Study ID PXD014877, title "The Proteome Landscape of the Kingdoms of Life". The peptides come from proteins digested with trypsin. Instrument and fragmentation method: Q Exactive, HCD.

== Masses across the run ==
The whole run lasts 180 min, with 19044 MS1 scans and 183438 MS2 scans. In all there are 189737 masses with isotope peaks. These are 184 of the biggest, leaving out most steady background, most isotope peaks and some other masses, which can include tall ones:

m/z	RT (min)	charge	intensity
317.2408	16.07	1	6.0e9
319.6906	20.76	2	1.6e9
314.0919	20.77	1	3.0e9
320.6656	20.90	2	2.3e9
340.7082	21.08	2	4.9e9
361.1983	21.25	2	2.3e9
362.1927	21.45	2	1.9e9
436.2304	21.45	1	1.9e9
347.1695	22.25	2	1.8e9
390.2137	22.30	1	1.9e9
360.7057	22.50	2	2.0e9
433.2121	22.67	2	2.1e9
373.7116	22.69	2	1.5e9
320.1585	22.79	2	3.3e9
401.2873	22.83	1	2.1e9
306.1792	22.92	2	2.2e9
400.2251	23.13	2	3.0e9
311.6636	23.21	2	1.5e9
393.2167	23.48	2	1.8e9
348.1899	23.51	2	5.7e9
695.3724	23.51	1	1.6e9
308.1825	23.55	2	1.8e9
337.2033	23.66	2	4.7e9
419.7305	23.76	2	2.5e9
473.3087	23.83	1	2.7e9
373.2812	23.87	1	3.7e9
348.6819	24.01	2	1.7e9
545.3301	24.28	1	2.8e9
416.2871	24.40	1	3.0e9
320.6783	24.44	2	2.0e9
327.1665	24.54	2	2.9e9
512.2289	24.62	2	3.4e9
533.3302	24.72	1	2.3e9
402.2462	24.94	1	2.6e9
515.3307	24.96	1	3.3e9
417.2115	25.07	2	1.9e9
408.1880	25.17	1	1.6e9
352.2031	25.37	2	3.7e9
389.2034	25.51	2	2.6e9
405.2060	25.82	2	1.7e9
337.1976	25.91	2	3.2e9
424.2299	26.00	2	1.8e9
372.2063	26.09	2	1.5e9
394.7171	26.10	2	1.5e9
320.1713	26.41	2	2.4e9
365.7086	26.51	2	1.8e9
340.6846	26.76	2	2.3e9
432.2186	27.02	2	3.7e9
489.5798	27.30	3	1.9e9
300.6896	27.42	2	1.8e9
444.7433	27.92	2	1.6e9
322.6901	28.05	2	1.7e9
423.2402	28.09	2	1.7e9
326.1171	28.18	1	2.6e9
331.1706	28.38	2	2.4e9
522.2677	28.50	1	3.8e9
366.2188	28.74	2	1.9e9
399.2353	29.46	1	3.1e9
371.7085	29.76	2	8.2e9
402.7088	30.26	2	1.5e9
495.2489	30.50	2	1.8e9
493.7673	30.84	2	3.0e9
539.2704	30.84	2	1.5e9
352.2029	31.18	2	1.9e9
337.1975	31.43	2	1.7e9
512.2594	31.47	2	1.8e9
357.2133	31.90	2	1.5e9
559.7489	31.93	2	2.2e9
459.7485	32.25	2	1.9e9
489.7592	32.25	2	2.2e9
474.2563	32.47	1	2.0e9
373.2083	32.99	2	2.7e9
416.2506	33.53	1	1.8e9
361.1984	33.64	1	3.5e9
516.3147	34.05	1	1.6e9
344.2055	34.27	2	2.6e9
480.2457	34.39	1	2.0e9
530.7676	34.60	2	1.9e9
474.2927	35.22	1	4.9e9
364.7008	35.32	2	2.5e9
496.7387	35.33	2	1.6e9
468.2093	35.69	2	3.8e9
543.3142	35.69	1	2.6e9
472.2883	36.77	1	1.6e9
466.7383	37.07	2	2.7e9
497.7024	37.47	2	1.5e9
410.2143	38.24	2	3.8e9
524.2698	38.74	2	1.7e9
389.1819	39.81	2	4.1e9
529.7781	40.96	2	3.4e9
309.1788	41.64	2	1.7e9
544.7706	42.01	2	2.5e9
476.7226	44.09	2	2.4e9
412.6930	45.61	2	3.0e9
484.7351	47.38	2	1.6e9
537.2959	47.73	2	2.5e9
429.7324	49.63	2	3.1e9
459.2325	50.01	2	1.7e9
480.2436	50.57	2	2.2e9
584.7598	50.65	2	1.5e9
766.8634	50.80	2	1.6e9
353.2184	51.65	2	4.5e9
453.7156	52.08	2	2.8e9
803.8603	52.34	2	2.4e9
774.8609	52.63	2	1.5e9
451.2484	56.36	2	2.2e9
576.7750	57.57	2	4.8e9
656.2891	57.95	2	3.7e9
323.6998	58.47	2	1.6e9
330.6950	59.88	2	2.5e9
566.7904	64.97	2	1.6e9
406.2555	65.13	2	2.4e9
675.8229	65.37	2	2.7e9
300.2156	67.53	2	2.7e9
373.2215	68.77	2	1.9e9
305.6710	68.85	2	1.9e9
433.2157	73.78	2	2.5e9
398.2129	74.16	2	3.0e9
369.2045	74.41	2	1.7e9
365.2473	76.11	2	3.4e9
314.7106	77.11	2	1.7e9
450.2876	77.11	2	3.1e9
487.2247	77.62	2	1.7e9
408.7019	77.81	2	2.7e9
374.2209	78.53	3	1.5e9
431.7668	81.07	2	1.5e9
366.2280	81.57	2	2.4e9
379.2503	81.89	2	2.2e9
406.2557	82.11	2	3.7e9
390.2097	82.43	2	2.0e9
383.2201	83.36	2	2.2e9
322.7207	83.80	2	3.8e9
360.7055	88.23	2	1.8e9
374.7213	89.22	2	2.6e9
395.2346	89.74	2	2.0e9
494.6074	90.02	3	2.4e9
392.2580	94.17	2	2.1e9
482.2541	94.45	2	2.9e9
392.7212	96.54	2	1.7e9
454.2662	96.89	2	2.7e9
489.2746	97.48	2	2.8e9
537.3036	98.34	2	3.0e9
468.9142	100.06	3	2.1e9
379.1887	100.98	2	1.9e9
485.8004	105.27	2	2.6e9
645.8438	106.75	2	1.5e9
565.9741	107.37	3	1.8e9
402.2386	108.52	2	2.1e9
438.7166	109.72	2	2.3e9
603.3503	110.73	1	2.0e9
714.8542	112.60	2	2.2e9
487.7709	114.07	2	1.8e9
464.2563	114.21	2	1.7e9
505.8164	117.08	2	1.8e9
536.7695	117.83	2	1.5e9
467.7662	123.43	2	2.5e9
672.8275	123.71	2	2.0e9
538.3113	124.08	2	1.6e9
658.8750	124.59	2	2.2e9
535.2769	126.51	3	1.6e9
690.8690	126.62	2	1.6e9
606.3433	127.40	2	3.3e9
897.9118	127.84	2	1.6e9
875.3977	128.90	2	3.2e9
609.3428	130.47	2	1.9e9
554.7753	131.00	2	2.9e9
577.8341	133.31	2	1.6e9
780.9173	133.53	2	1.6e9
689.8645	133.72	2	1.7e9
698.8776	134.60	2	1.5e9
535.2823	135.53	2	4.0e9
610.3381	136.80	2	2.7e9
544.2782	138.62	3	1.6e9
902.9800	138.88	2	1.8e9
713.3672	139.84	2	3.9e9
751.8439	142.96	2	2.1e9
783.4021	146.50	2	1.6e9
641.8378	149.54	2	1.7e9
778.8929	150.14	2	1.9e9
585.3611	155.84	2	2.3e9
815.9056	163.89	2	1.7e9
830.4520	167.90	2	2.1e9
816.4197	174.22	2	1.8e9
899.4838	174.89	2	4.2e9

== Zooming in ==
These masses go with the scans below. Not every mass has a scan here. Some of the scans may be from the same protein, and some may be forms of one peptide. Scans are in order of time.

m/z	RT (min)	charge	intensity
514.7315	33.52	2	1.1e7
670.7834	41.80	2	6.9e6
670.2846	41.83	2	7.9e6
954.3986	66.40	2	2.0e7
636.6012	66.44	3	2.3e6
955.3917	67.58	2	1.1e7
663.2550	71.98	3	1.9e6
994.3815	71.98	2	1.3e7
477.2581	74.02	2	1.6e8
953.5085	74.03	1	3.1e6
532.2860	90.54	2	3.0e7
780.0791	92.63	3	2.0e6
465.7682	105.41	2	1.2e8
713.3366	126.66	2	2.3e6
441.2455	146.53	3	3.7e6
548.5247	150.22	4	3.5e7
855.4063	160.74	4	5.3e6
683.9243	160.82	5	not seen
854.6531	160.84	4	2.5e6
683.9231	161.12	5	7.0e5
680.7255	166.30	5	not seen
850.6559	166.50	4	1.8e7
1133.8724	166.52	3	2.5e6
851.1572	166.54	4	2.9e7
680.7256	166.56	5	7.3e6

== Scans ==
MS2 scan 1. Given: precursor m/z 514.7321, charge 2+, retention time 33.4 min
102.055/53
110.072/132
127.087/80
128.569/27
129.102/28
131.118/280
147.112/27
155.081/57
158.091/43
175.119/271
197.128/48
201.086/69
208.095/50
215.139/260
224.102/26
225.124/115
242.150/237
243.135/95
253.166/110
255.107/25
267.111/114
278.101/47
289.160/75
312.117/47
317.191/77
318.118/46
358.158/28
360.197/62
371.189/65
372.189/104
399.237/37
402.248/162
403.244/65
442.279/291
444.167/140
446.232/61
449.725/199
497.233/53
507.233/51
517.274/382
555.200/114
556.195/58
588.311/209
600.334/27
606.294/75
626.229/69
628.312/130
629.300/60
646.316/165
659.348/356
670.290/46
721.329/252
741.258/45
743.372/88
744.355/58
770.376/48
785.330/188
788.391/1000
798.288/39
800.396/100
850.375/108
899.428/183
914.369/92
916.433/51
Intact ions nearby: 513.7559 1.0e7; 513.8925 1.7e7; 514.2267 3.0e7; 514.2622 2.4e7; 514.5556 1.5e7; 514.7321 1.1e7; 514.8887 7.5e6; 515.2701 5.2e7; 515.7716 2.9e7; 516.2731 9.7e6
Labelled peaks: y1 at 175.119, y2 at 289.160, y3 at 360.197, y4 at 507.233, y5 at 670.290, y6 at 785.330, y7 at 914.369, b2 at 243.135, b3 at 358.158, y1-NH3 at 158.091, y5-CH4SO at 606.294, y6-CH4SO at 721.329, b2-H2O at 225.124, a2 at 215.139, immonium E at 102.055
ID: LEDYM[Oxidation]ANR at M+1
Match probability: 99%
From: Nuclear pore complex protein Nup98-Nup96 (NUP98, A0A8V0XI70)

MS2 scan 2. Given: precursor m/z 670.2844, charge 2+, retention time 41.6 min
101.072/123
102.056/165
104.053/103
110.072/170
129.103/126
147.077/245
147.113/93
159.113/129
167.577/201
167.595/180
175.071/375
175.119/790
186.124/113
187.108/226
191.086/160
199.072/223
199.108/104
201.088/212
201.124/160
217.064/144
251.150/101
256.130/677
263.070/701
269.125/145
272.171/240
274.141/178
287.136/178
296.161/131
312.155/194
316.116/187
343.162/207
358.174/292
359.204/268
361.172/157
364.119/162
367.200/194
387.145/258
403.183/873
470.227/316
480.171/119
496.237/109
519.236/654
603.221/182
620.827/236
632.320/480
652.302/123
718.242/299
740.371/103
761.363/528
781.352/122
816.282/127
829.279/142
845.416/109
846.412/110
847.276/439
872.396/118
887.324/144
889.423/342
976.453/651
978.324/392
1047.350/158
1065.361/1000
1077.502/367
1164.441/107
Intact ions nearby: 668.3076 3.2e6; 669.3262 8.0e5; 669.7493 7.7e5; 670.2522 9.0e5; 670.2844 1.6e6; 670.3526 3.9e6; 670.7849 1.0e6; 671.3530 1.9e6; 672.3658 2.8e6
Labelled peaks: y1 at 175.119, y2 at 272.171, y3 at 359.204, y4 at 519.236, y5 at 632.320, y6 at 761.363, y7 at 889.423, y8 at 976.453, y9 at 1077.502, b2 at 263.070, b3 at 364.119, y7-NH3 at 872.396, b2-CH4SO at 199.072, immonium Q at 101.072, immonium E at 102.056, immonium M at 104.053
ID: M[Oxidation]DTSQEIC[Carbamidomethyl]SPR
Match probability: 99%
From: Nuclear pore complex protein Nup98-Nup96 (NUP98, A0A8V0XI70)
Likely co-fragmented peptide: SSVSMEDTDHAC[Carbamidomethyl] (2+, m/z 669.75): b2 at 175.071, b3 at 274.141, b4 at 361.172, y3 at 387.145, y5 at 603.221, y9 at 1065.361

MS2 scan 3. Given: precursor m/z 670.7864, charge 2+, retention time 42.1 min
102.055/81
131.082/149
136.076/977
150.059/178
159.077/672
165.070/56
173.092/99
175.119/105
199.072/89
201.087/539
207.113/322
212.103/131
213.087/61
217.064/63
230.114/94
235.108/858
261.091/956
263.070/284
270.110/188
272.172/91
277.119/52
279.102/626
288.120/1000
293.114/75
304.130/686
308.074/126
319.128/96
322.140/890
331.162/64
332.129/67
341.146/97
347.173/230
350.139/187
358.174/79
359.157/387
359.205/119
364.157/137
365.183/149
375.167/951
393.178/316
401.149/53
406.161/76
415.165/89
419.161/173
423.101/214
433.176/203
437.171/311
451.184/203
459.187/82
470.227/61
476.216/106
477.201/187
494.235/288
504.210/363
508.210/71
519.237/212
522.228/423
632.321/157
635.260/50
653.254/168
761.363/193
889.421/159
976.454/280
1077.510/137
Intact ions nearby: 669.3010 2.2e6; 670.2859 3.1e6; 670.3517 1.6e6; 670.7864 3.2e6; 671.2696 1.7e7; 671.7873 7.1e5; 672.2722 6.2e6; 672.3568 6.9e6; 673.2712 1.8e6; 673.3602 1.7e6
Labelled peaks: y1 at 175.119, y2 at 272.172, y3 at 359.205, y4 at 519.237, y5 at 632.321, y6 at 761.363, y7 at 889.421, y8 at 976.454, y9 at 1077.510, b2 at 263.070, b2-CH4SO at 199.072, immonium E at 102.055
ID: M[Oxidation]DTSQEIC[Carbamidomethyl]SPR at M+1
Match probability: 90%
From: Nuclear pore complex protein Nup98-Nup96 (NUP98, A0A8V0XI70)

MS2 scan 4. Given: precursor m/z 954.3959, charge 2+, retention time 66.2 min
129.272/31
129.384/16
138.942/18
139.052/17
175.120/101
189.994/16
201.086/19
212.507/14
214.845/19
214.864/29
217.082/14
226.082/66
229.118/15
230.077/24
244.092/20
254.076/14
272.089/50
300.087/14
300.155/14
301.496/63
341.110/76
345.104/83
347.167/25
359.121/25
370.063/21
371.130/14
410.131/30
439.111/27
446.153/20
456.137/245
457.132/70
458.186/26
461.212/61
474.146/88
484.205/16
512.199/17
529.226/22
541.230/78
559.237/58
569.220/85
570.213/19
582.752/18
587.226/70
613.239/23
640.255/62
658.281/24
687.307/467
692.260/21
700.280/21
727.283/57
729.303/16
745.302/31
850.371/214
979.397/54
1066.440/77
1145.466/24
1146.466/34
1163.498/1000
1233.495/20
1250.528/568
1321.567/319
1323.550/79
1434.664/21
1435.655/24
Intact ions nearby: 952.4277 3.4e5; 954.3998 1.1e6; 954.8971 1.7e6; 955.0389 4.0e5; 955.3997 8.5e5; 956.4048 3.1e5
Labelled peaks: y1 at 175.120, y3 at 347.167, y4 at 461.212, y6 at 687.307, y7 at 850.371, y9 at 1066.440, y10 at 1163.498, y11 at 1250.528, y12 at 1321.567, y13 at 1434.664, b2 at 244.092, b3 at 359.121, b4 at 474.146, b5 at 587.226, b7 at 745.302, y10-NH3 at 1146.466, y11-NH3 at 1233.495, b2-H2O at 226.082, b3-H2O at 341.110, b4-H2O at 456.137, b5-H2O at 569.220, b5-NH3 at 570.213, b6-H2O at 640.255, b7-H2O at 727.283, a4 at 446.153, a5 at 559.237, internal SE at 217.082, internal DL at 229.118, internal ND at 230.077, internal DLA at 300.155, internal NDD at 345.104, internal NDDL at 458.186, y13+i at 1435.655
ID: ENDDLASPSEYPENGDR
Match probability: 99%
From: Nuclear pore complex protein Nup98-Nup96 (NUP98, A0A8V0XI70)

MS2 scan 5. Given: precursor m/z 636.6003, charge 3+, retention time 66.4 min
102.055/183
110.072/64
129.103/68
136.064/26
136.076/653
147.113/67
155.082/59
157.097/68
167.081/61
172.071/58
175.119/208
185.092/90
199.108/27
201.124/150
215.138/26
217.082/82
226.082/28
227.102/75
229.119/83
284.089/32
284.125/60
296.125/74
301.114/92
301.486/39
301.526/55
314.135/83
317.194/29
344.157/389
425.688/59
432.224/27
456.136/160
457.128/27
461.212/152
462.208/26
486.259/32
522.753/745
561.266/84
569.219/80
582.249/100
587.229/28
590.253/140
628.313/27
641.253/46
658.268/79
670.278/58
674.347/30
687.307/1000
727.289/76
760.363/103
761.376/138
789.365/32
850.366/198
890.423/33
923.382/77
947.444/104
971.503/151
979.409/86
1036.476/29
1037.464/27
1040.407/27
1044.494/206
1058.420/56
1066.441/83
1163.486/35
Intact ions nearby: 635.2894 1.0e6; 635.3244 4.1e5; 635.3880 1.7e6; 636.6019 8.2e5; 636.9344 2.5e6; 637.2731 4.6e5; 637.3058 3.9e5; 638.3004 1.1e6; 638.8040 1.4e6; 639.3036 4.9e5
The same neutral mass as scan 4, at another charge and at about the same time. The peaks in common include scan 4's b5, y1, y4, y6, y7, y9 and y10.
Labelled peaks: y1 at 175.119, y4 at 461.212, y5 at 590.253, y6 at 687.307, y6^2 at 344.157, y7 at 850.366, y7^2 at 425.688, y8 at 979.409, y9 at 1066.441, y10 at 1163.486, y10^2 at 582.249, b5 at 587.229, b6 at 658.268, b10 at 1058.420, y6-NH3 at 670.278, b2-H2O at 226.082, b4-H2O at 456.136, b5-H2O at 569.219, b7-H2O at 727.289, b10-H2O at 1040.407, a1 at 102.055, internal SP-CO at 157.097, internal SP-H2O at 167.081, internal NG at 172.071, internal SP at 185.092, internal PE-CO at 199.108, internal DL-CO at 201.124, internal SE at 217.082, internal PE at 227.102, internal DL at 229.119, internal PSE-H2O at 296.125, internal ENG at 301.114, internal PSE at 314.135, immonium Y at 136.076
ID: ENDDLASPSEYPENGDR
Match probability: 99%
From: Nuclear pore complex protein Nup98-Nup96 (NUP98, A0A8V0XI70)

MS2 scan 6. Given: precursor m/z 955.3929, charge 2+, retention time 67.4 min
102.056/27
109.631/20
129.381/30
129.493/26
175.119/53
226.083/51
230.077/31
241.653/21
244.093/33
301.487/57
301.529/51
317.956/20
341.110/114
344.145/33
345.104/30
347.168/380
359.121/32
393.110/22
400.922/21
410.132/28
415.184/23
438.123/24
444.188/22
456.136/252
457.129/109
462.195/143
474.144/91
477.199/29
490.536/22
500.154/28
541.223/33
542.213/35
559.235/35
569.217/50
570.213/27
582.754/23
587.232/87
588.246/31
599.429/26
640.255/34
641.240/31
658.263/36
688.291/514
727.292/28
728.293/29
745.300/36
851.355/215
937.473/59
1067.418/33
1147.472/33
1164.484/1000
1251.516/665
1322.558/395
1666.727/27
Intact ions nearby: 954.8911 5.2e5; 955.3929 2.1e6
Labelled peaks: y1 at 175.119, y3 at 347.168, y4 at 462.195, y6 at 688.291, y7 at 851.355, y10 at 1164.484, y11 at 1251.516, y12 at 1322.558, b2 at 244.093, b3 at 359.121, b4 at 474.144, b5 at 587.232, b6 at 658.263, b7 at 745.300, y4-H2O at 444.188, b2-H2O at 226.083, b3-H2O at 341.110, b4-H2O at 456.136, b5-H2O at 569.217, b6-H2O at 640.255, b6-NH3 at 641.240, b7-H2O at 727.292, a1 at 102.056, a5 at 559.235, internal ND at 230.077, internal DDL at 344.145, internal NDD at 345.104, internal DDLA at 415.184, internal PSEY at 477.199, b7-H2O+i at 728.293
ID: ENDDLASPSEYPEN[Deamidated]GDR at M+1
Match probability: 90%
From: Nuclear pore complex protein Nup98-Nup96 (NUP98, A0A8V0XI70)

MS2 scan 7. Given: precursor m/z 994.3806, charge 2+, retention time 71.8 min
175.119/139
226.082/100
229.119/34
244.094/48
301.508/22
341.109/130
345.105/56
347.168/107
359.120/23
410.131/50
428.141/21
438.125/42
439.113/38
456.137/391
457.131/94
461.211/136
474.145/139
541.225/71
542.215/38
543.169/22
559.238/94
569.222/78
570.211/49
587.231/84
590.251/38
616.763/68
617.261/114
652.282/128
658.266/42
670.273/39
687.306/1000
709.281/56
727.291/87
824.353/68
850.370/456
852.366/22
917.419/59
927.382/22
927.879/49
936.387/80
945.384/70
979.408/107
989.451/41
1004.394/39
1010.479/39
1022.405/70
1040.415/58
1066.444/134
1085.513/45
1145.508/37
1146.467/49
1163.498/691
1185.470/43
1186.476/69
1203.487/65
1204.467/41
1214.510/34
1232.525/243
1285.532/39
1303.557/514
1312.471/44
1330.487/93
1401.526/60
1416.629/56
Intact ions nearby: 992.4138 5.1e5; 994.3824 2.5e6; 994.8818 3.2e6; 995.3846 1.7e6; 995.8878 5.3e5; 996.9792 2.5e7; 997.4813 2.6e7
Compared with scan 5, the neutral mass is about 79.97 Da heavier. Shared peaks include scan 5's y1, y4, y5, y6, y7, y8, y9 and y10.
Labelled peaks: y1 at 175.119, y3 at 347.168, y4 at 461.211, y5 at 590.251, y6 at 687.306, y7 at 850.370, y8 at 979.408, y9 at 1066.444, y10 at 1163.498, y11 at 1330.487, y12 at 1401.526, b2 at 244.094, b3 at 359.120, b4 at 474.145, b5 at 587.231, b6 at 658.266, y6-NH3 at 670.273, y10-NH3 at 1146.467, y11-H3PO4 at 1232.525, y11-H3PO4^2 at 616.763, y12-H3PO4 at 1303.557, y12-H3PO4^2 at 652.282, y13-H3PO4 at 1416.629, b2-H2O at 226.082, b3-H2O at 341.109, b4-H2O at 456.137, b5-H2O at 569.222, b5-NH3 at 570.211, b7-H3PO4 at 727.291, b10-H3PO4 at 1040.415, b11-H3PO4 at 1203.487, a5 at 559.238, internal DL at 229.119, internal NDD at 345.105
ID: ENDDLAS[Phospho]PSEYPENGDR
Match probability: 99%
From: Nuclear pore complex protein Nup98-Nup96 (NUP98, A0A8V0XI70)

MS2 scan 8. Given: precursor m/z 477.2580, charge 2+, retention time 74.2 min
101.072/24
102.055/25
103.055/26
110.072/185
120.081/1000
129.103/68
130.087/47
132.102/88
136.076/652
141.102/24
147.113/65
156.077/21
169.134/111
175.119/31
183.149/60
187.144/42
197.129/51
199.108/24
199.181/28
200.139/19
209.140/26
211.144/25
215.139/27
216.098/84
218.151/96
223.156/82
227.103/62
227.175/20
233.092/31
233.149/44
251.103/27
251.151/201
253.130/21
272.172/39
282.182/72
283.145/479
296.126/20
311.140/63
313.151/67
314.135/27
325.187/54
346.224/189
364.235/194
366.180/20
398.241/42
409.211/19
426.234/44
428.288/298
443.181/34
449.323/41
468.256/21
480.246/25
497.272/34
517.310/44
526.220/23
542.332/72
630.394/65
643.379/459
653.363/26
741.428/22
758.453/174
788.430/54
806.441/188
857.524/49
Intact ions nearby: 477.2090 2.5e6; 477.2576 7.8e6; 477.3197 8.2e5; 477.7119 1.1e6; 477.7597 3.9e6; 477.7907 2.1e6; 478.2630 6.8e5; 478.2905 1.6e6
Labelled peaks: y1 at 147.113, y2 at 218.151, y4 at 428.288, y5 at 542.332, y6 at 643.379, y7 at 806.441, b2 at 311.140, y1-H2O at 129.103, y1-NH3 at 130.087, y2-H2O at 200.139, y7-H2O at 788.430, a2 at 283.145, precursor-H2O^2 at 468.256, internal PI-CO at 183.149, internal PI at 211.144, internal TN at 216.098, internal PIA at 282.182, internal TNP at 313.151, internal NPI at 325.187, internal TNPI at 426.234, immonium F at 120.081, immonium Y at 136.076
ID: FYTNPIAK
Match probability: 99%
From: Nuclear pore complex protein Nup98-Nup96 (NUP98, A0A8V0XI70)

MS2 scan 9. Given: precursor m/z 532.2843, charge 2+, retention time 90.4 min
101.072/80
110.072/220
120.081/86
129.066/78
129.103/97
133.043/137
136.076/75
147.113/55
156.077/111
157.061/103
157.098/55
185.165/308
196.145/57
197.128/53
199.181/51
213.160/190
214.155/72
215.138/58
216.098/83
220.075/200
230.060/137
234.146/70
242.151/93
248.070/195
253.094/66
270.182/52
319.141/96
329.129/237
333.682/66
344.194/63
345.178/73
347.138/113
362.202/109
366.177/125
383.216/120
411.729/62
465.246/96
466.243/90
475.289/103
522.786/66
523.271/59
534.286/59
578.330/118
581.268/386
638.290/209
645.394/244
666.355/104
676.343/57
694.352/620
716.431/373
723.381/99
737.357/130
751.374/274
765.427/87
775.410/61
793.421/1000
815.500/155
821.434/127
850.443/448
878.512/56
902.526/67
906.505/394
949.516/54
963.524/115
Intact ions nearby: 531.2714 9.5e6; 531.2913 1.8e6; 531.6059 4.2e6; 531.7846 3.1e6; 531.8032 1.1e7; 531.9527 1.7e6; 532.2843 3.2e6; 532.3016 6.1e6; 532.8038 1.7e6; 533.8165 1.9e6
Labelled peaks: y1 at 147.113, y2 at 234.146, y3 at 362.202, y4 at 475.289, y6 at 645.394, y7 at 716.431, y8 at 815.500, y9 at 902.526, b2 at 248.070, b3 at 347.138, y1-H2O at 129.103, y3-H2O at 344.194, y3-NH3 at 345.178, b2-H2O at 230.060, b3-H2O at 329.129, a1 at 133.043, a2 at 220.075, a3 at 319.141, precursor-H2O^2 at 522.786, precursor-NH3^2 at 523.271, internal AGL at 242.151, immonium Q at 101.072
ID: C[Carbamidomethyl]SVAGLLQSK at M+1
Match probability: 99%
From: Nuclear pore complex protein Nup98-Nup96 (NUP98, A0A8V0XI70)

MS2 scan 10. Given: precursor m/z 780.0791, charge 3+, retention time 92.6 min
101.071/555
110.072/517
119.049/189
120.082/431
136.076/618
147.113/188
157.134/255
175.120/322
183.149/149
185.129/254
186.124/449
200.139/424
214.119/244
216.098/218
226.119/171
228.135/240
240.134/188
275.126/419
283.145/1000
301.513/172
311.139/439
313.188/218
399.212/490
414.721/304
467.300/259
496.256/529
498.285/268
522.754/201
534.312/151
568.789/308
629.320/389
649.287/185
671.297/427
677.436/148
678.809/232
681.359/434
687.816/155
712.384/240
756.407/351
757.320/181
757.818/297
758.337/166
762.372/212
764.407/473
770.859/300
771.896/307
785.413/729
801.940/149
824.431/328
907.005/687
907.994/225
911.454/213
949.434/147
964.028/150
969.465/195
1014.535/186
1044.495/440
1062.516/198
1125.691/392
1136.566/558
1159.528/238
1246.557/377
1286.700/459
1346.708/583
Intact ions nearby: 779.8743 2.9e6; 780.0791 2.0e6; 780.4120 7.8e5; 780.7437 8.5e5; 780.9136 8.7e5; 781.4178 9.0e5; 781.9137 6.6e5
Labelled peaks: y1 at 147.113, y7 at 824.431, y8 at 911.454, y10 at 1136.566, y10^2 at 568.789, y12 at 1346.708, y14^2 at 801.940, y16^2 at 907.005, y17^2 at 964.028, y18^2 at 1014.535, b2 at 311.139, a2 at 283.145, internal PIAK[Carbamidomethyl] at 467.300, internal PIAK[Carbamidomethyl]PI at 677.436, immonium Q at 101.071, immonium H at 110.072, immonium F at 120.082, immonium Y at 136.076
ID: FYTNPIAK[Carbamidomethyl]PIPQSPENTVHK
Match probability: 40%
From: Nuclear pore complex protein Nup98-Nup96 (NUP98, A0A8V0XI70), if the peptide is right

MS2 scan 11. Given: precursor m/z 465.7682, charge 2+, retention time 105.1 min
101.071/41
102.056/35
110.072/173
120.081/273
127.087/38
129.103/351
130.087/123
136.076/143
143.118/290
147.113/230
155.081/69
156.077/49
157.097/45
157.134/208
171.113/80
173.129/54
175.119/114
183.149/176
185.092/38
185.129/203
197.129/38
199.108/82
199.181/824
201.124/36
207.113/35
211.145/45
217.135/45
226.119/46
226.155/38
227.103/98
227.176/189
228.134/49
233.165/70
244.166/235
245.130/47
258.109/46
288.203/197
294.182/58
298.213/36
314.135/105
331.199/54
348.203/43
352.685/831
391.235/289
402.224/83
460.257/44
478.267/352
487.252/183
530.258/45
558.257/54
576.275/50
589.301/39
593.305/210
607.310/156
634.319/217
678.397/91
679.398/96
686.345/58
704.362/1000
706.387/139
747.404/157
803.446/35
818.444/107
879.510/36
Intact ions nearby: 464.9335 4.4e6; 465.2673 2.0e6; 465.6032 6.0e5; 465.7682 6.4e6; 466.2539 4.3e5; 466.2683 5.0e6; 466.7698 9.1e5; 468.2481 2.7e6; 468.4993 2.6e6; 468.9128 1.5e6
Labelled peaks: y1 at 147.113, y2 at 294.182, y3 at 391.235, y4 at 478.267, y5 at 607.310, y6 at 704.362, y6^2 at 352.685, b2 at 227.176, y1-H2O at 129.103, y1-NH3 at 130.087, y4-H2O at 460.257, y5-H2O at 589.301, y6-H2O at 686.345, a2 at 199.181, internal SP-CO at 157.097, internal LP-CO at 183.149, internal SP at 185.092, internal PE-CO at 199.108, internal LP at 211.145, internal PF-CO at 217.135, internal PE at 227.103, internal PF at 245.130, internal PES at 314.135, internal PESPF at 558.257, immonium E at 102.056, immonium F at 120.081
ID: LLPESPFK
Match probability: 99%
From: Nuclear pore complex protein Nup98-Nup96 (NUP98, A0A8V0XI70)

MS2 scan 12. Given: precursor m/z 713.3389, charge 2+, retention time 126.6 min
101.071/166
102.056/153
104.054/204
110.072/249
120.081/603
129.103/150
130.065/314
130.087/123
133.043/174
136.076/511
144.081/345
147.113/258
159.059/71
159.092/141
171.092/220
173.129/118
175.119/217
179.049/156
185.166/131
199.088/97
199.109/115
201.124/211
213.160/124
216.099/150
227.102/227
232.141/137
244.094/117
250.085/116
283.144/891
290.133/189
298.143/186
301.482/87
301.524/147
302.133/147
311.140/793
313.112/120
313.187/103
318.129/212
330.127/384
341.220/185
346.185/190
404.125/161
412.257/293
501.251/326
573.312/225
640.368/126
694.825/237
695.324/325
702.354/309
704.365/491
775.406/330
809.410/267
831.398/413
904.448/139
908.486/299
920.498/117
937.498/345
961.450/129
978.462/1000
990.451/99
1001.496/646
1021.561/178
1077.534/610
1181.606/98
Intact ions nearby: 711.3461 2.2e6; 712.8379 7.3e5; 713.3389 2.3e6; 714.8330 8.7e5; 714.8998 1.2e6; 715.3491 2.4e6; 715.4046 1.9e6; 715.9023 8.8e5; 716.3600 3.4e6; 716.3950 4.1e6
Labelled peaks: y1 at 175.119, y2 at 232.141, y7 at 809.410, y8 at 908.486, y9 at 1021.561, y10 at 1181.606, b2 at 244.094, b3 at 404.125, a2 at 216.099, immonium E at 102.056, immonium F at 120.081, immonium C(cam) at 133.043
ID: NEC[Carbamidomethyl]IVTDFTIGR at M+1
Match probability: 60%
From: Nuclear pore complex protein Nup98-Nup96 (NUP98, A0A8V0XI70), if the peptide is right

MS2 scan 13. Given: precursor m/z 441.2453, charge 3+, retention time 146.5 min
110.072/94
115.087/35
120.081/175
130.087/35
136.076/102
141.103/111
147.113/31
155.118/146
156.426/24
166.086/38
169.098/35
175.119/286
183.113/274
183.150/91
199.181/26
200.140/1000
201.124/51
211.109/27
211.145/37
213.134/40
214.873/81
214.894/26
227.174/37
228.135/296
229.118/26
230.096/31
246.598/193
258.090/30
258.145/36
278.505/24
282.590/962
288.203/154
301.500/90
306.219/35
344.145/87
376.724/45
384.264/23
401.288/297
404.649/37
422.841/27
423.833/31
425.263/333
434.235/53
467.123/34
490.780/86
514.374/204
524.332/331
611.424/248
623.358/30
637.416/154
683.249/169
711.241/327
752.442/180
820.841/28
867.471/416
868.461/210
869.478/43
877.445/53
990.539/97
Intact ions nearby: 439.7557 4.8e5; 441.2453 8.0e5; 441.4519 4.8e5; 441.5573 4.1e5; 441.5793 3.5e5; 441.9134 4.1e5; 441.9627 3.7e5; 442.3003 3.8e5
Labelled peaks: y1 at 175.119, y2 at 288.203, y3 at 425.263, y3^2 at 213.134, y4 at 524.332, y5 at 637.416, y6 at 752.442, y6^2 at 376.724, y7 at 867.471, y7^2 at 434.235, y8^2 at 490.780, b2 at 228.135, b2-NH3 at 211.109, a2 at 200.140, internal LD-CO at 201.124, internal LD at 229.118, internal LDD at 344.145, immonium H at 110.072
ID: NLNLDDIVHIR
Match probability: 99%
From: Nuclear pore complex protein Nup98-Nup96 (NUP98, A0A8V0XI70)

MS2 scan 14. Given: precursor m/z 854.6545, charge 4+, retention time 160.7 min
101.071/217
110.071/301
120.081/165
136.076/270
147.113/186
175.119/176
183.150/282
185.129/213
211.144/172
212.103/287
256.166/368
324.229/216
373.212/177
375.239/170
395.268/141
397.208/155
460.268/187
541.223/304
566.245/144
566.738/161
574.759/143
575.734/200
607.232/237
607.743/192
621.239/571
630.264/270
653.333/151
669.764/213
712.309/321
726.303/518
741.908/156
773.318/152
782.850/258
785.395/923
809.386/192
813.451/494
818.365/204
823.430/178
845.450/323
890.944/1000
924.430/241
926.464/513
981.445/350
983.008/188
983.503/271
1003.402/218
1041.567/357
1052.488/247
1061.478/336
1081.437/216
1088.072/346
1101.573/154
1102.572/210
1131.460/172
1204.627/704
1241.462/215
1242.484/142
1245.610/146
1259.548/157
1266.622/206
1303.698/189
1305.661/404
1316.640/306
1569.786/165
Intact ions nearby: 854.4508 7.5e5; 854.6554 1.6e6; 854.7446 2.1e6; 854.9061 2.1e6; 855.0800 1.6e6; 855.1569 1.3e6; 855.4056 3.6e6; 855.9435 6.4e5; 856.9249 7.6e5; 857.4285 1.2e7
Labelled peaks: y1 at 175.119, y3 at 460.268, y7 at 924.430, y8 at 1061.478, y10 at 1245.610, y11 at 1316.640, y14 at 1569.786, y14^2 at 785.395, y16^2 at 890.944, y17^2 at 926.464, y18^2 at 983.008, y20^2 at 1088.072, b9 at 1081.437, b9^2 at 541.223, b10 at 1241.462, b10^2 at 621.239, b11^2 at 669.764, b12^2 at 726.303, b13^2 at 782.850, b14^2 at 818.365, internal PL-CO at 183.150, internal LA at 185.129, internal PL at 211.144, internal PN at 212.103, internal AAI at 256.166, internal PLL at 324.229, internal PLLA at 395.268, immonium Q at 101.071, immonium H at 110.071, immonium Y at 136.076, y18^2+i at 983.503
ID: HSTVHM[Oxidation]DEQC[Carbamidomethyl]PLLAPNPGVAAIHDYADWVR
Match probability: 90%
From: Nuclear pore complex protein Nup98-Nup96 (NUP98, A0A8V0XI70)
Likely co-fragmented peptide: YDHQTQTEQQVYDIGFVLSYK (3+, m/z 854.75): y1 at 147.113, y3 at 397.208, b6 at 773.318, y7 at 813.451, y9 at 1041.567, y10 at 1204.627, y11 at 1303.698

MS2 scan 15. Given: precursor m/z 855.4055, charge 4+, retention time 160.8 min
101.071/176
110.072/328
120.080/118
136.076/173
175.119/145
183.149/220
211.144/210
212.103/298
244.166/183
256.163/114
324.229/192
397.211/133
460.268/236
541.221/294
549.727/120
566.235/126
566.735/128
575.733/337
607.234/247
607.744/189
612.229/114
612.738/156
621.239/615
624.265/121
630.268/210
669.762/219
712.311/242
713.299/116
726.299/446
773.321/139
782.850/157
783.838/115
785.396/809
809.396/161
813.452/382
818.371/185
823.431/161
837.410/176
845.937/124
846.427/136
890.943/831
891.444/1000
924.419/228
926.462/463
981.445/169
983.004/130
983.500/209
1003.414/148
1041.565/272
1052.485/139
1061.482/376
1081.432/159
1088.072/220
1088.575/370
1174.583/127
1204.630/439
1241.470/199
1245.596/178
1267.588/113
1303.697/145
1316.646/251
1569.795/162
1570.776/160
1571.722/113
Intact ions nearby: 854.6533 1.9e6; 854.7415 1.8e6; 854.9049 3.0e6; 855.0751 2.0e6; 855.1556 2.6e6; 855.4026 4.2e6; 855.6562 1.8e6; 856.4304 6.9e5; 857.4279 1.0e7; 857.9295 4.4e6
Labelled peaks: y1 at 175.119, y3 at 460.268, y6 at 809.396, y7 at 924.419, y8 at 1061.482, y10 at 1245.596, y11 at 1316.646, y14 at 1569.795, y14^2 at 785.396, y16^2 at 890.943, y17^2 at 926.462, y18^2 at 983.004, y20^2 at 1088.072, b9 at 1081.432, b9^2 at 541.221, b10 at 1241.470, b10^2 at 621.239, b11^2 at 669.762, b12^2 at 726.299, b13^2 at 782.850, b14^2 at 818.371, b28^2 at 1571.722, b10-H2O^2 at 612.229, internal PL-CO at 183.149, internal PL at 211.144, internal PN at 212.103, internal PLL at 324.229, immonium Q at 101.071, immonium H at 110.072, immonium Y at 136.076, y16^2+i at 891.444, y18^2+i at 983.500, y20^2+i at 1088.575
ID: HSTVHM[Oxidation]DEQC[Carbamidomethyl]PLLAPNPGVAAIHDYADWVR at M+3
Match probability: 99%
From: Nuclear pore complex protein Nup98-Nup96 (NUP98, A0A8V0XI70)

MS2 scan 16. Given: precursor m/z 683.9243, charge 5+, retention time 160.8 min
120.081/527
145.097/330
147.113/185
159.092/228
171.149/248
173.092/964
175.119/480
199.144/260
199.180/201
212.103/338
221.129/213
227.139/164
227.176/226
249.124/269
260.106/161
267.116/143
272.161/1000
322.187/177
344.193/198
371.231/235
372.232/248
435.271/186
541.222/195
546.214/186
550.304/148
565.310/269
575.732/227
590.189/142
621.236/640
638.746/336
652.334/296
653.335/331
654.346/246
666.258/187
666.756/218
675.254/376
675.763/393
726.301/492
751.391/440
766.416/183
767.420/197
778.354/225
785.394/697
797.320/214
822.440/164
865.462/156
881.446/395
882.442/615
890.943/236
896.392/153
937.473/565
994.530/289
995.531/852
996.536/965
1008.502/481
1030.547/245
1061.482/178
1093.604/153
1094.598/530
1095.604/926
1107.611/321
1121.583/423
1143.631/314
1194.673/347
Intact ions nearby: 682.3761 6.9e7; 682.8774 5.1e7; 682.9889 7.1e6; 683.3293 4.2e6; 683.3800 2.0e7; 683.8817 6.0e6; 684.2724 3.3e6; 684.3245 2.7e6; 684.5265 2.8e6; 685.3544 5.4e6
The same neutral mass as scan 14, at another charge and at about the same time. Shared peaks include scan 14's b9^2, b10^2, b12^2, y1, y8, y14^2 and y16^2.
Labelled peaks: y1 at 175.119, y8 at 1061.482, y14^2 at 785.394, y16^2 at 890.943, b9^2 at 541.222, b10^2 at 621.236, b12^2 at 726.301, y19-H2O^2 at 1030.547, immonium W at 159.092
ID: HSTVHM[Oxidation]DEQC[Carbamidomethyl]PLLAPNPGVAAIHDYADWVR
Match probability: 60%
From: Nuclear pore complex protein Nup98-Nup96 (NUP98, A0A8V0XI70), if the peptide is right

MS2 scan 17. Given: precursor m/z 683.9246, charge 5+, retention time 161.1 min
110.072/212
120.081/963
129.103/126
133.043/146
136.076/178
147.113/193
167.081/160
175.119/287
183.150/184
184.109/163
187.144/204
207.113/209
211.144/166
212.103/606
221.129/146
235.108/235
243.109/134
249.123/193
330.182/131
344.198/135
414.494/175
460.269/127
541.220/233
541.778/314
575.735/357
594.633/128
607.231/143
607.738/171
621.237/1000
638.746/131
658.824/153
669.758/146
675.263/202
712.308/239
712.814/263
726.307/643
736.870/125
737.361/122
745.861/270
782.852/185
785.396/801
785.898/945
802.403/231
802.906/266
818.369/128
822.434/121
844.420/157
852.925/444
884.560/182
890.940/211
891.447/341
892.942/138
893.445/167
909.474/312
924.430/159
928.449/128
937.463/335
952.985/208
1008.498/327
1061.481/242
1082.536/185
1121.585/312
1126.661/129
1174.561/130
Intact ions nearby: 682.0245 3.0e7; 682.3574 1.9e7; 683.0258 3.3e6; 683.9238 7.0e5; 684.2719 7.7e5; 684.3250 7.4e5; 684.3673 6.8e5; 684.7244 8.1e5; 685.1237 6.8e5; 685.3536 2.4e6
Same neutral mass as scan 14, at another charge and at about the same time. Recurring here: that scan's b13^2, b14^2, y1, y3, y7, y8, y14^2 and y16^2.
Labelled peaks: y1 at 175.119, y3 at 460.269, y7 at 924.430, y8 at 1061.481, y9 at 1174.561, y11^2 at 658.824, y13^2 at 736.870, y14^2 at 785.396, y16^2 at 890.940, b9^2 at 541.220, b10^2 at 621.237, b10^3 at 414.494, b11^2 at 669.758, b12^2 at 726.307, b13^2 at 782.852, b14^2 at 818.369, immonium H at 110.072, immonium C(cam) at 133.043, immonium Y at 136.076, y14^2+i at 785.898, y16^2+i at 891.447
ID: HSTVHM[Oxidation]DEQC[Carbamidomethyl]PLLAPNPGVAAIHDYADWVR
Match probability: 90%
From: Nuclear pore complex protein Nup98-Nup96 (NUP98, A0A8V0XI70)

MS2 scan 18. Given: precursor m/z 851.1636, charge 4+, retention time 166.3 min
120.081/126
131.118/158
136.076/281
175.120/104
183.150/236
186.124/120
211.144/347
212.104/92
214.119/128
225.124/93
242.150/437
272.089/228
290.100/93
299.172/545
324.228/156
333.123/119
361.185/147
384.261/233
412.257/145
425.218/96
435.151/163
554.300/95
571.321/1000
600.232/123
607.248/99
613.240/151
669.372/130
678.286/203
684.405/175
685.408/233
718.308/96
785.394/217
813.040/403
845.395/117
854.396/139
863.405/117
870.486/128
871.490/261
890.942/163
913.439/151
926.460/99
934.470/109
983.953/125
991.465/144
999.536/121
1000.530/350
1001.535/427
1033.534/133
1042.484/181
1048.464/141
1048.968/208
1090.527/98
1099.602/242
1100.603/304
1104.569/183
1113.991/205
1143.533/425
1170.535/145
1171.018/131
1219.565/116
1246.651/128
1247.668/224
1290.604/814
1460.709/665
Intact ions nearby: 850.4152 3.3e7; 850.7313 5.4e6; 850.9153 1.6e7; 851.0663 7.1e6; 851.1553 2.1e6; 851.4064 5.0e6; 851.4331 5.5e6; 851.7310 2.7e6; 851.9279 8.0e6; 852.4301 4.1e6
Labelled peaks: y1 at 175.120, y14^2 at 785.394, y16^2 at 890.942, y17^2 at 926.460, b4 at 425.218, b10^2 at 613.240, b12^2 at 718.308, b19^2 at 1042.484, b18-H2O^2 at 983.953, immonium Y at 136.076
ID: HSTVHMDEQC[Carbamidomethyl]PLLAPNPGVAAIHDYADWVR at M+2
Match probability: 75%
From: Nuclear pore complex protein Nup98-Nup96 (NUP98, A0A8V0XI70), if the peptide is right

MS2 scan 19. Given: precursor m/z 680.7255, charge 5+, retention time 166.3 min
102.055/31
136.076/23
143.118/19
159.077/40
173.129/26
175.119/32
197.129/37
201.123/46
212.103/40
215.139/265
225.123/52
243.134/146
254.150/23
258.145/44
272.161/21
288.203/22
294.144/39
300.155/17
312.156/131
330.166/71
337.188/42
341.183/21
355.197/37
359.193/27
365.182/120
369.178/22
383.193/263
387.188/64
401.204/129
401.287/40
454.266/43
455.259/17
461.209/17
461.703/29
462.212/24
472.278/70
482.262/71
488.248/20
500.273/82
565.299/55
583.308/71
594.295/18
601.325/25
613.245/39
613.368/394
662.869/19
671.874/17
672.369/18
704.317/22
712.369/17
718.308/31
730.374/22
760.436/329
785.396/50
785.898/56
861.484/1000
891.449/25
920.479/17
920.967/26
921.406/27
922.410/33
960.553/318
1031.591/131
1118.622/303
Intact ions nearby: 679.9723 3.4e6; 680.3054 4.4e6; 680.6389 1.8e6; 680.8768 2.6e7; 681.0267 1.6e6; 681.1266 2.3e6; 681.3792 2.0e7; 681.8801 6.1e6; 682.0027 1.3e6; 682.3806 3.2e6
Labelled peaks: y1 at 175.119, y14^2 at 785.396, y16^3 at 594.295, b10^2 at 613.245, b12^2 at 718.308, immonium E at 102.055, immonium Y at 136.076, y14^2+i at 785.898
ID: HSTVHMDEQC[Carbamidomethyl]PLLAPNPGVAAIHDYADWVR
Match probability: 45%
From: Nuclear pore complex protein Nup98-Nup96 (NUP98, A0A8V0XI70), if the peptide is right
Likely co-fragmented peptide: ELSAVTFPDIIR (2+, m/z 680.88): b2 at 243.134, y2 at 288.203, b3 at 330.166, b4 at 401.204, y3 at 401.287, b5 at 500.273, y5 at 613.368, y6 at 760.436, y7 at 861.484, y8 at 960.553, y9 at 1031.591, y10 at 1118.622

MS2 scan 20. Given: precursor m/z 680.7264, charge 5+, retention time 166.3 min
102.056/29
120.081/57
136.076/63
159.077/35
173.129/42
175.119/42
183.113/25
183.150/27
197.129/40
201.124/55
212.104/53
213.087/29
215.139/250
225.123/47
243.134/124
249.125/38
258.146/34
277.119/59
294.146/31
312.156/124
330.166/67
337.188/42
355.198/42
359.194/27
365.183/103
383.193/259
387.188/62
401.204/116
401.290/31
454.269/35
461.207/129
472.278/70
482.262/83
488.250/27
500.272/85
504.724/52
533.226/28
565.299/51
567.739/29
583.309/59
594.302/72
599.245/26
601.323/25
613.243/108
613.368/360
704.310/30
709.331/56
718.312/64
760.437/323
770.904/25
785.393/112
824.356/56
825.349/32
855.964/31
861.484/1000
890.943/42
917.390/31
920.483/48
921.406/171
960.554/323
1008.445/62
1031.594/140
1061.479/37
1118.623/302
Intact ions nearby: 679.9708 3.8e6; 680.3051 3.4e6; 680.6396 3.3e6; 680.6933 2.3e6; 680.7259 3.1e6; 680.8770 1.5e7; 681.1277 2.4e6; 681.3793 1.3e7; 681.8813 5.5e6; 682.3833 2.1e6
Compared with scan 17, the neutral mass is about 15.99 Da lighter. Shared peaks include scan 17's y1, y8, y14^2 and y16^2. Shifted by that mass, divided by the ion's charge: scan 17's b9^2 to 533.226, b10^2 to 613.243, b12^2 to 718.312.
Labelled peaks: y1 at 175.119, y8 at 1061.479, y14^2 at 785.393, y16^2 at 890.943, y16^3 at 594.302, b9^2 at 533.226, b10^2 at 613.243, b12^2 at 718.312, immonium E at 102.056, immonium Y at 136.076
ID: HSTVHMDEQC[Carbamidomethyl]PLLAPNPGVAAIHDYADWVR
Match probability: 60%
From: Nuclear pore complex protein Nup98-Nup96 (NUP98, A0A8V0XI70), if the peptide is right
Likely co-fragmented peptide: ELSAVTFPDIIR (2+, m/z 680.88): b2 at 243.134, b3 at 330.166, b4 at 401.204, y3 at 401.290, b5 at 500.272, b6 at 601.323, y5 at 613.368, y6 at 760.437, y7 at 861.484, y8 at 960.554, y9 at 1031.594, y10 at 1118.623

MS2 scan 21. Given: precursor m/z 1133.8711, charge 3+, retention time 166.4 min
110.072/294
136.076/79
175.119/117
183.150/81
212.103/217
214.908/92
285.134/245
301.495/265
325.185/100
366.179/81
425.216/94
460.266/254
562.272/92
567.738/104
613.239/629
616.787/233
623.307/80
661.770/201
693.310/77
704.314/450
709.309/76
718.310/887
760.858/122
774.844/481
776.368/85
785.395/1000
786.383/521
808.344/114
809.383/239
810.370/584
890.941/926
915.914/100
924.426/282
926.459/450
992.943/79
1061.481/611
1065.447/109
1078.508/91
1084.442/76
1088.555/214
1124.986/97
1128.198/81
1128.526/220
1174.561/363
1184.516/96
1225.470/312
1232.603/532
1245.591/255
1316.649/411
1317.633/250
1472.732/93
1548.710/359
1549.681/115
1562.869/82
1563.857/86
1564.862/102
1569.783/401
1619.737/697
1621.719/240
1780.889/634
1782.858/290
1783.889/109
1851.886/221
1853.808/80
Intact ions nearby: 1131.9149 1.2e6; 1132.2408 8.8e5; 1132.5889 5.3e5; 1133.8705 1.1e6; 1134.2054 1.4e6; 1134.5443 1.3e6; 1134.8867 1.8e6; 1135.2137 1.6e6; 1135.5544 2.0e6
Relative to scan 17, this peptide measures about 16.00 Da lighter. Recurring here: that scan's y1, y3, y7, y8, y9, y14^2 and y16^2. Moved by the same mass, divided by the ion's charge: scan 17's b10^2 to 613.239, b11^2 to 661.770, b12^2 to 718.310, b13^2 to 774.844, b14^2 to 810.370.
Labelled peaks: y1 at 175.119, y3 at 460.266, y6 at 809.383, y7 at 924.426, y8 at 1061.481, y9 at 1174.561, y10 at 1245.591, y10^2 at 623.307, y11 at 1316.649, y13 at 1472.732, y14 at 1569.783, y14^2 at 785.395, y16 at 1780.889, y16^2 at 890.941, y17 at 1851.886, y17^2 at 926.459, b4 at 425.216, b5 at 562.272, b6 at 693.310, b7 at 808.344, b9 at 1065.447, b10 at 1225.470, b10^2 at 613.239, b11^2 at 661.770, b12^2 at 718.310, b13 at 1548.710, b13^2 at 774.844, b14 at 1619.737, b14^2 at 810.370, b16^2 at 915.914, b18^2 at 992.943, b12-H2O^2 at 709.309, precursor-NH3^3 at 1128.198, internal PN at 212.103, internal PGVA at 325.185, internal IHD at 366.179, immonium H at 110.072, immonium Y at 136.076, precursor-NH3^3+i at 1128.526
ID: HSTVHMDEQC[Carbamidomethyl]PLLAPNPGVAAIHDYADWVR
Match probability: 99%
From: Nuclear pore complex protein Nup98-Nup96 (NUP98, A0A8V0XI70)

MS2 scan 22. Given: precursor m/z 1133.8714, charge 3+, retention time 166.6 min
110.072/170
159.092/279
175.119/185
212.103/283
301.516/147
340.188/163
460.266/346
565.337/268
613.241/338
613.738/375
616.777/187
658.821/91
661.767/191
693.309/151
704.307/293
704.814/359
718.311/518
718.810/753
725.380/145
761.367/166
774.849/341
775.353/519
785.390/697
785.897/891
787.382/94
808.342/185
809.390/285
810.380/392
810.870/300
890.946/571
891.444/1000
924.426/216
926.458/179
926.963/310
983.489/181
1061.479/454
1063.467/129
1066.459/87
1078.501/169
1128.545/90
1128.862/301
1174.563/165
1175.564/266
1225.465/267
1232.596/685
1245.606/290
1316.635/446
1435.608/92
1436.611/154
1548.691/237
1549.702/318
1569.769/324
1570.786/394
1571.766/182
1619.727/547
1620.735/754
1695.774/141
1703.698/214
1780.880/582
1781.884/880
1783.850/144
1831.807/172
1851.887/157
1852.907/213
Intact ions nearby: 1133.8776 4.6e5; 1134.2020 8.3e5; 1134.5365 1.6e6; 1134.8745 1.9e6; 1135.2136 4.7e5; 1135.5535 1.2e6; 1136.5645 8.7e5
The same precursor as scan 21 and at about the same time. The peaks in common include that scan's y10, y11, y14, y14^2, y16, y16^2, y17 and y17^2.
Labelled peaks: y1 at 175.119, y3 at 460.266, y6 at 809.390, y7 at 924.426, y8 at 1061.479, y9 at 1174.563, y10 at 1245.606, y11 at 1316.635, y11^2 at 658.821, y14 at 1569.769, y14^2 at 785.390, y16 at 1780.880, y16^2 at 890.946, y17 at 1851.887, y17^2 at 926.458, b6 at 693.309, b7 at 808.342, b10 at 1225.465, b10^2 at 613.241, b11^2 at 661.767, b12 at 1435.608, b12^2 at 718.311, b13 at 1548.691, b13^2 at 774.849, b14 at 1619.727, b14^2 at 810.380, internal PN at 212.103, immonium H at 110.072, immonium W at 159.092, b10^2+i at 613.738, b12^2+i at 718.810, b13^2+i at 775.353, y14^2+i at 785.897, y16^2+i at 891.444, y17^2+i at 926.963, b12+i at 1436.611, b13+i at 1549.702, b14+i at 1620.735, y16+i at 1781.884
ID: HSTVHMDEQC[Carbamidomethyl]PLLAPNPGVAAIHDYADWVR
Match probability: 99%
From: Nuclear pore complex protein Nup98-Nup96 (NUP98, A0A8V0XI70)

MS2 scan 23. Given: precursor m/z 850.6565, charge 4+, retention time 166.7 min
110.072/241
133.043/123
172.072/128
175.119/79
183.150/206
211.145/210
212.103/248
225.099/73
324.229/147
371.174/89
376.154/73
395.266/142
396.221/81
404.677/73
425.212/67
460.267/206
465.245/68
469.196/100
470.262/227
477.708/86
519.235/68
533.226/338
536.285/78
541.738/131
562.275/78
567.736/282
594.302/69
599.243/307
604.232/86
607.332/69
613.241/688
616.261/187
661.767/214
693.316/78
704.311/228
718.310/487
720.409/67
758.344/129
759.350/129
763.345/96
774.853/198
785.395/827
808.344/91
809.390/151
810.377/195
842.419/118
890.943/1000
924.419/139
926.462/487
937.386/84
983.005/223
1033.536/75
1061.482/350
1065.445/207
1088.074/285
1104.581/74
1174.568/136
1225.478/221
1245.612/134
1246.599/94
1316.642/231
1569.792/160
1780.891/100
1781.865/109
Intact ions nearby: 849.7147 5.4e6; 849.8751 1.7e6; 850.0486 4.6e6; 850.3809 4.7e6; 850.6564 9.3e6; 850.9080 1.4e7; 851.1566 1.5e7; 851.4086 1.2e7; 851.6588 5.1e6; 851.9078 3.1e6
Same neutral mass as scan 22, at another charge and at about the same time. Recurring here: scan 22's y9, y10, y11, y14, y14^2, y16, y16^2 and y17^2.
Labelled peaks: y1 at 175.119, y3 at 460.267, y6 at 809.390, y7 at 924.419, y8 at 1061.482, y9 at 1174.568, y10 at 1245.612, y11 at 1316.642, y14 at 1569.792, y14^2 at 785.395, y15^2 at 842.419, y16 at 1780.891, y16^2 at 890.943, y16^3 at 594.302, y17^2 at 926.462, y18^2 at 983.005, y20^2 at 1088.074, b2 at 225.099, b4 at 425.212, b5 at 562.275, b6 at 693.316, b7 at 808.344, b7^2 at 404.677, b8 at 937.386, b8^2 at 469.196, b9 at 1065.445, b9^2 at 533.226, b10 at 1225.478, b10^2 at 613.241, b11^2 at 661.767, b12^2 at 718.310, b13^2 at 774.853, b14^2 at 810.377, b10-H2O^2 at 604.232, internal PL-CO at 183.150, internal PL at 211.145, internal PN at 212.103, internal PLL at 324.229, internal C[Carbamidomethyl]PL at 371.174, internal PLLA at 395.266, internal PNPGV at 465.245, internal PNPGVA at 536.285, immonium H at 110.072, immonium C(cam) at 133.043
ID: HSTVHMDEQC[Carbamidomethyl]PLLAPNPGVAAIHDYADWVR
Match probability: 99%
From: Nuclear pore complex protein Nup98-Nup96 (NUP98, A0A8V0XI70)

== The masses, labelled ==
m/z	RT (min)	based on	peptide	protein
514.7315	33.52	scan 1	LEDYM[Oxidation]ANR at M+1	NUP98
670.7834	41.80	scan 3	M[Oxidation]DTSQEIC[Carbamidomethyl]SPR at M+1	NUP98
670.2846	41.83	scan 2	M[Oxidation]DTSQEIC[Carbamidomethyl]SPR	NUP98
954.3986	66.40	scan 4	ENDDLASPSEYPENGDR	NUP98
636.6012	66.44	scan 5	ENDDLASPSEYPENGDR	NUP98
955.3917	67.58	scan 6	ENDDLASPSEYPEN[Deamidated]GDR at M+1	NUP98
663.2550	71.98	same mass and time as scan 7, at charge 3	ENDDLAS[Phospho]PSEYPENGDR	NUP98
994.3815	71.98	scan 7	ENDDLAS[Phospho]PSEYPENGDR	NUP98
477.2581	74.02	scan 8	FYTNPIAK	NUP98
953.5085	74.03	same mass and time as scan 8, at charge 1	FYTNPIAK	NUP98
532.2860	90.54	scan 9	C[Carbamidomethyl]SVAGLLQSK at M+1	NUP98
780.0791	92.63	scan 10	FYTNPIAK[Carbamidomethyl]PIPQSPENTVHK (only a guess)	NUP98, if the peptide is right
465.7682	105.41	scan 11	LLPESPFK	NUP98
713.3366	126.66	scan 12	NEC[Carbamidomethyl]IVTDFTIGR at M+1 (uncertain)	NUP98, if the peptide is right
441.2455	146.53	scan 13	NLNLDDIVHIR	NUP98
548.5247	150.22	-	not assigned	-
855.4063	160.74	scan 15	HSTVHM[Oxidation]DEQC[Carbamidomethyl]PLLAPNPGVAAIHDYADWVR at M+3	NUP98
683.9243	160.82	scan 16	HSTVHM[Oxidation]DEQC[Carbamidomethyl]PLLAPNPGVAAIHDYADWVR (uncertain)	NUP98, if the peptide is right
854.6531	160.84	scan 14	HSTVHM[Oxidation]DEQC[Carbamidomethyl]PLLAPNPGVAAIHDYADWVR	NUP98
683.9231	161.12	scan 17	HSTVHM[Oxidation]DEQC[Carbamidomethyl]PLLAPNPGVAAIHDYADWVR	NUP98
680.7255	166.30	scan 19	HSTVHMDEQC[Carbamidomethyl]PLLAPNPGVAAIHDYADWVR (only a guess)	NUP98, if the peptide is right
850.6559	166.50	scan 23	HSTVHMDEQC[Carbamidomethyl]PLLAPNPGVAAIHDYADWVR	NUP98
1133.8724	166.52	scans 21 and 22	HSTVHMDEQC[Carbamidomethyl]PLLAPNPGVAAIHDYADWVR	NUP98
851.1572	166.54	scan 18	HSTVHMDEQC[Carbamidomethyl]PLLAPNPGVAAIHDYADWVR at M+2 (uncertain)	NUP98, if the peptide is right
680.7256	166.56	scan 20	HSTVHMDEQC[Carbamidomethyl]PLLAPNPGVAAIHDYADWVR (uncertain)	NUP98, if the peptide is right

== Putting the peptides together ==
- Scans 1, 2, 3, 4, 5, 6, 7, 8, 9, 11, 13, 14, 15, 17, 21, 22 and 23: 8 peptides of Nuclear pore complex protein Nup98-Nup96 (NUP98, A0A8V0XI70). These scans cover residues 205-212, 617-633, 662-669, 787-797, 1020-1030, 1042-1051, 1184-1191 and 1221-1250 of its 1814 residues. Scans 10, 12, 16, 18, 19 and 20 may belong here too.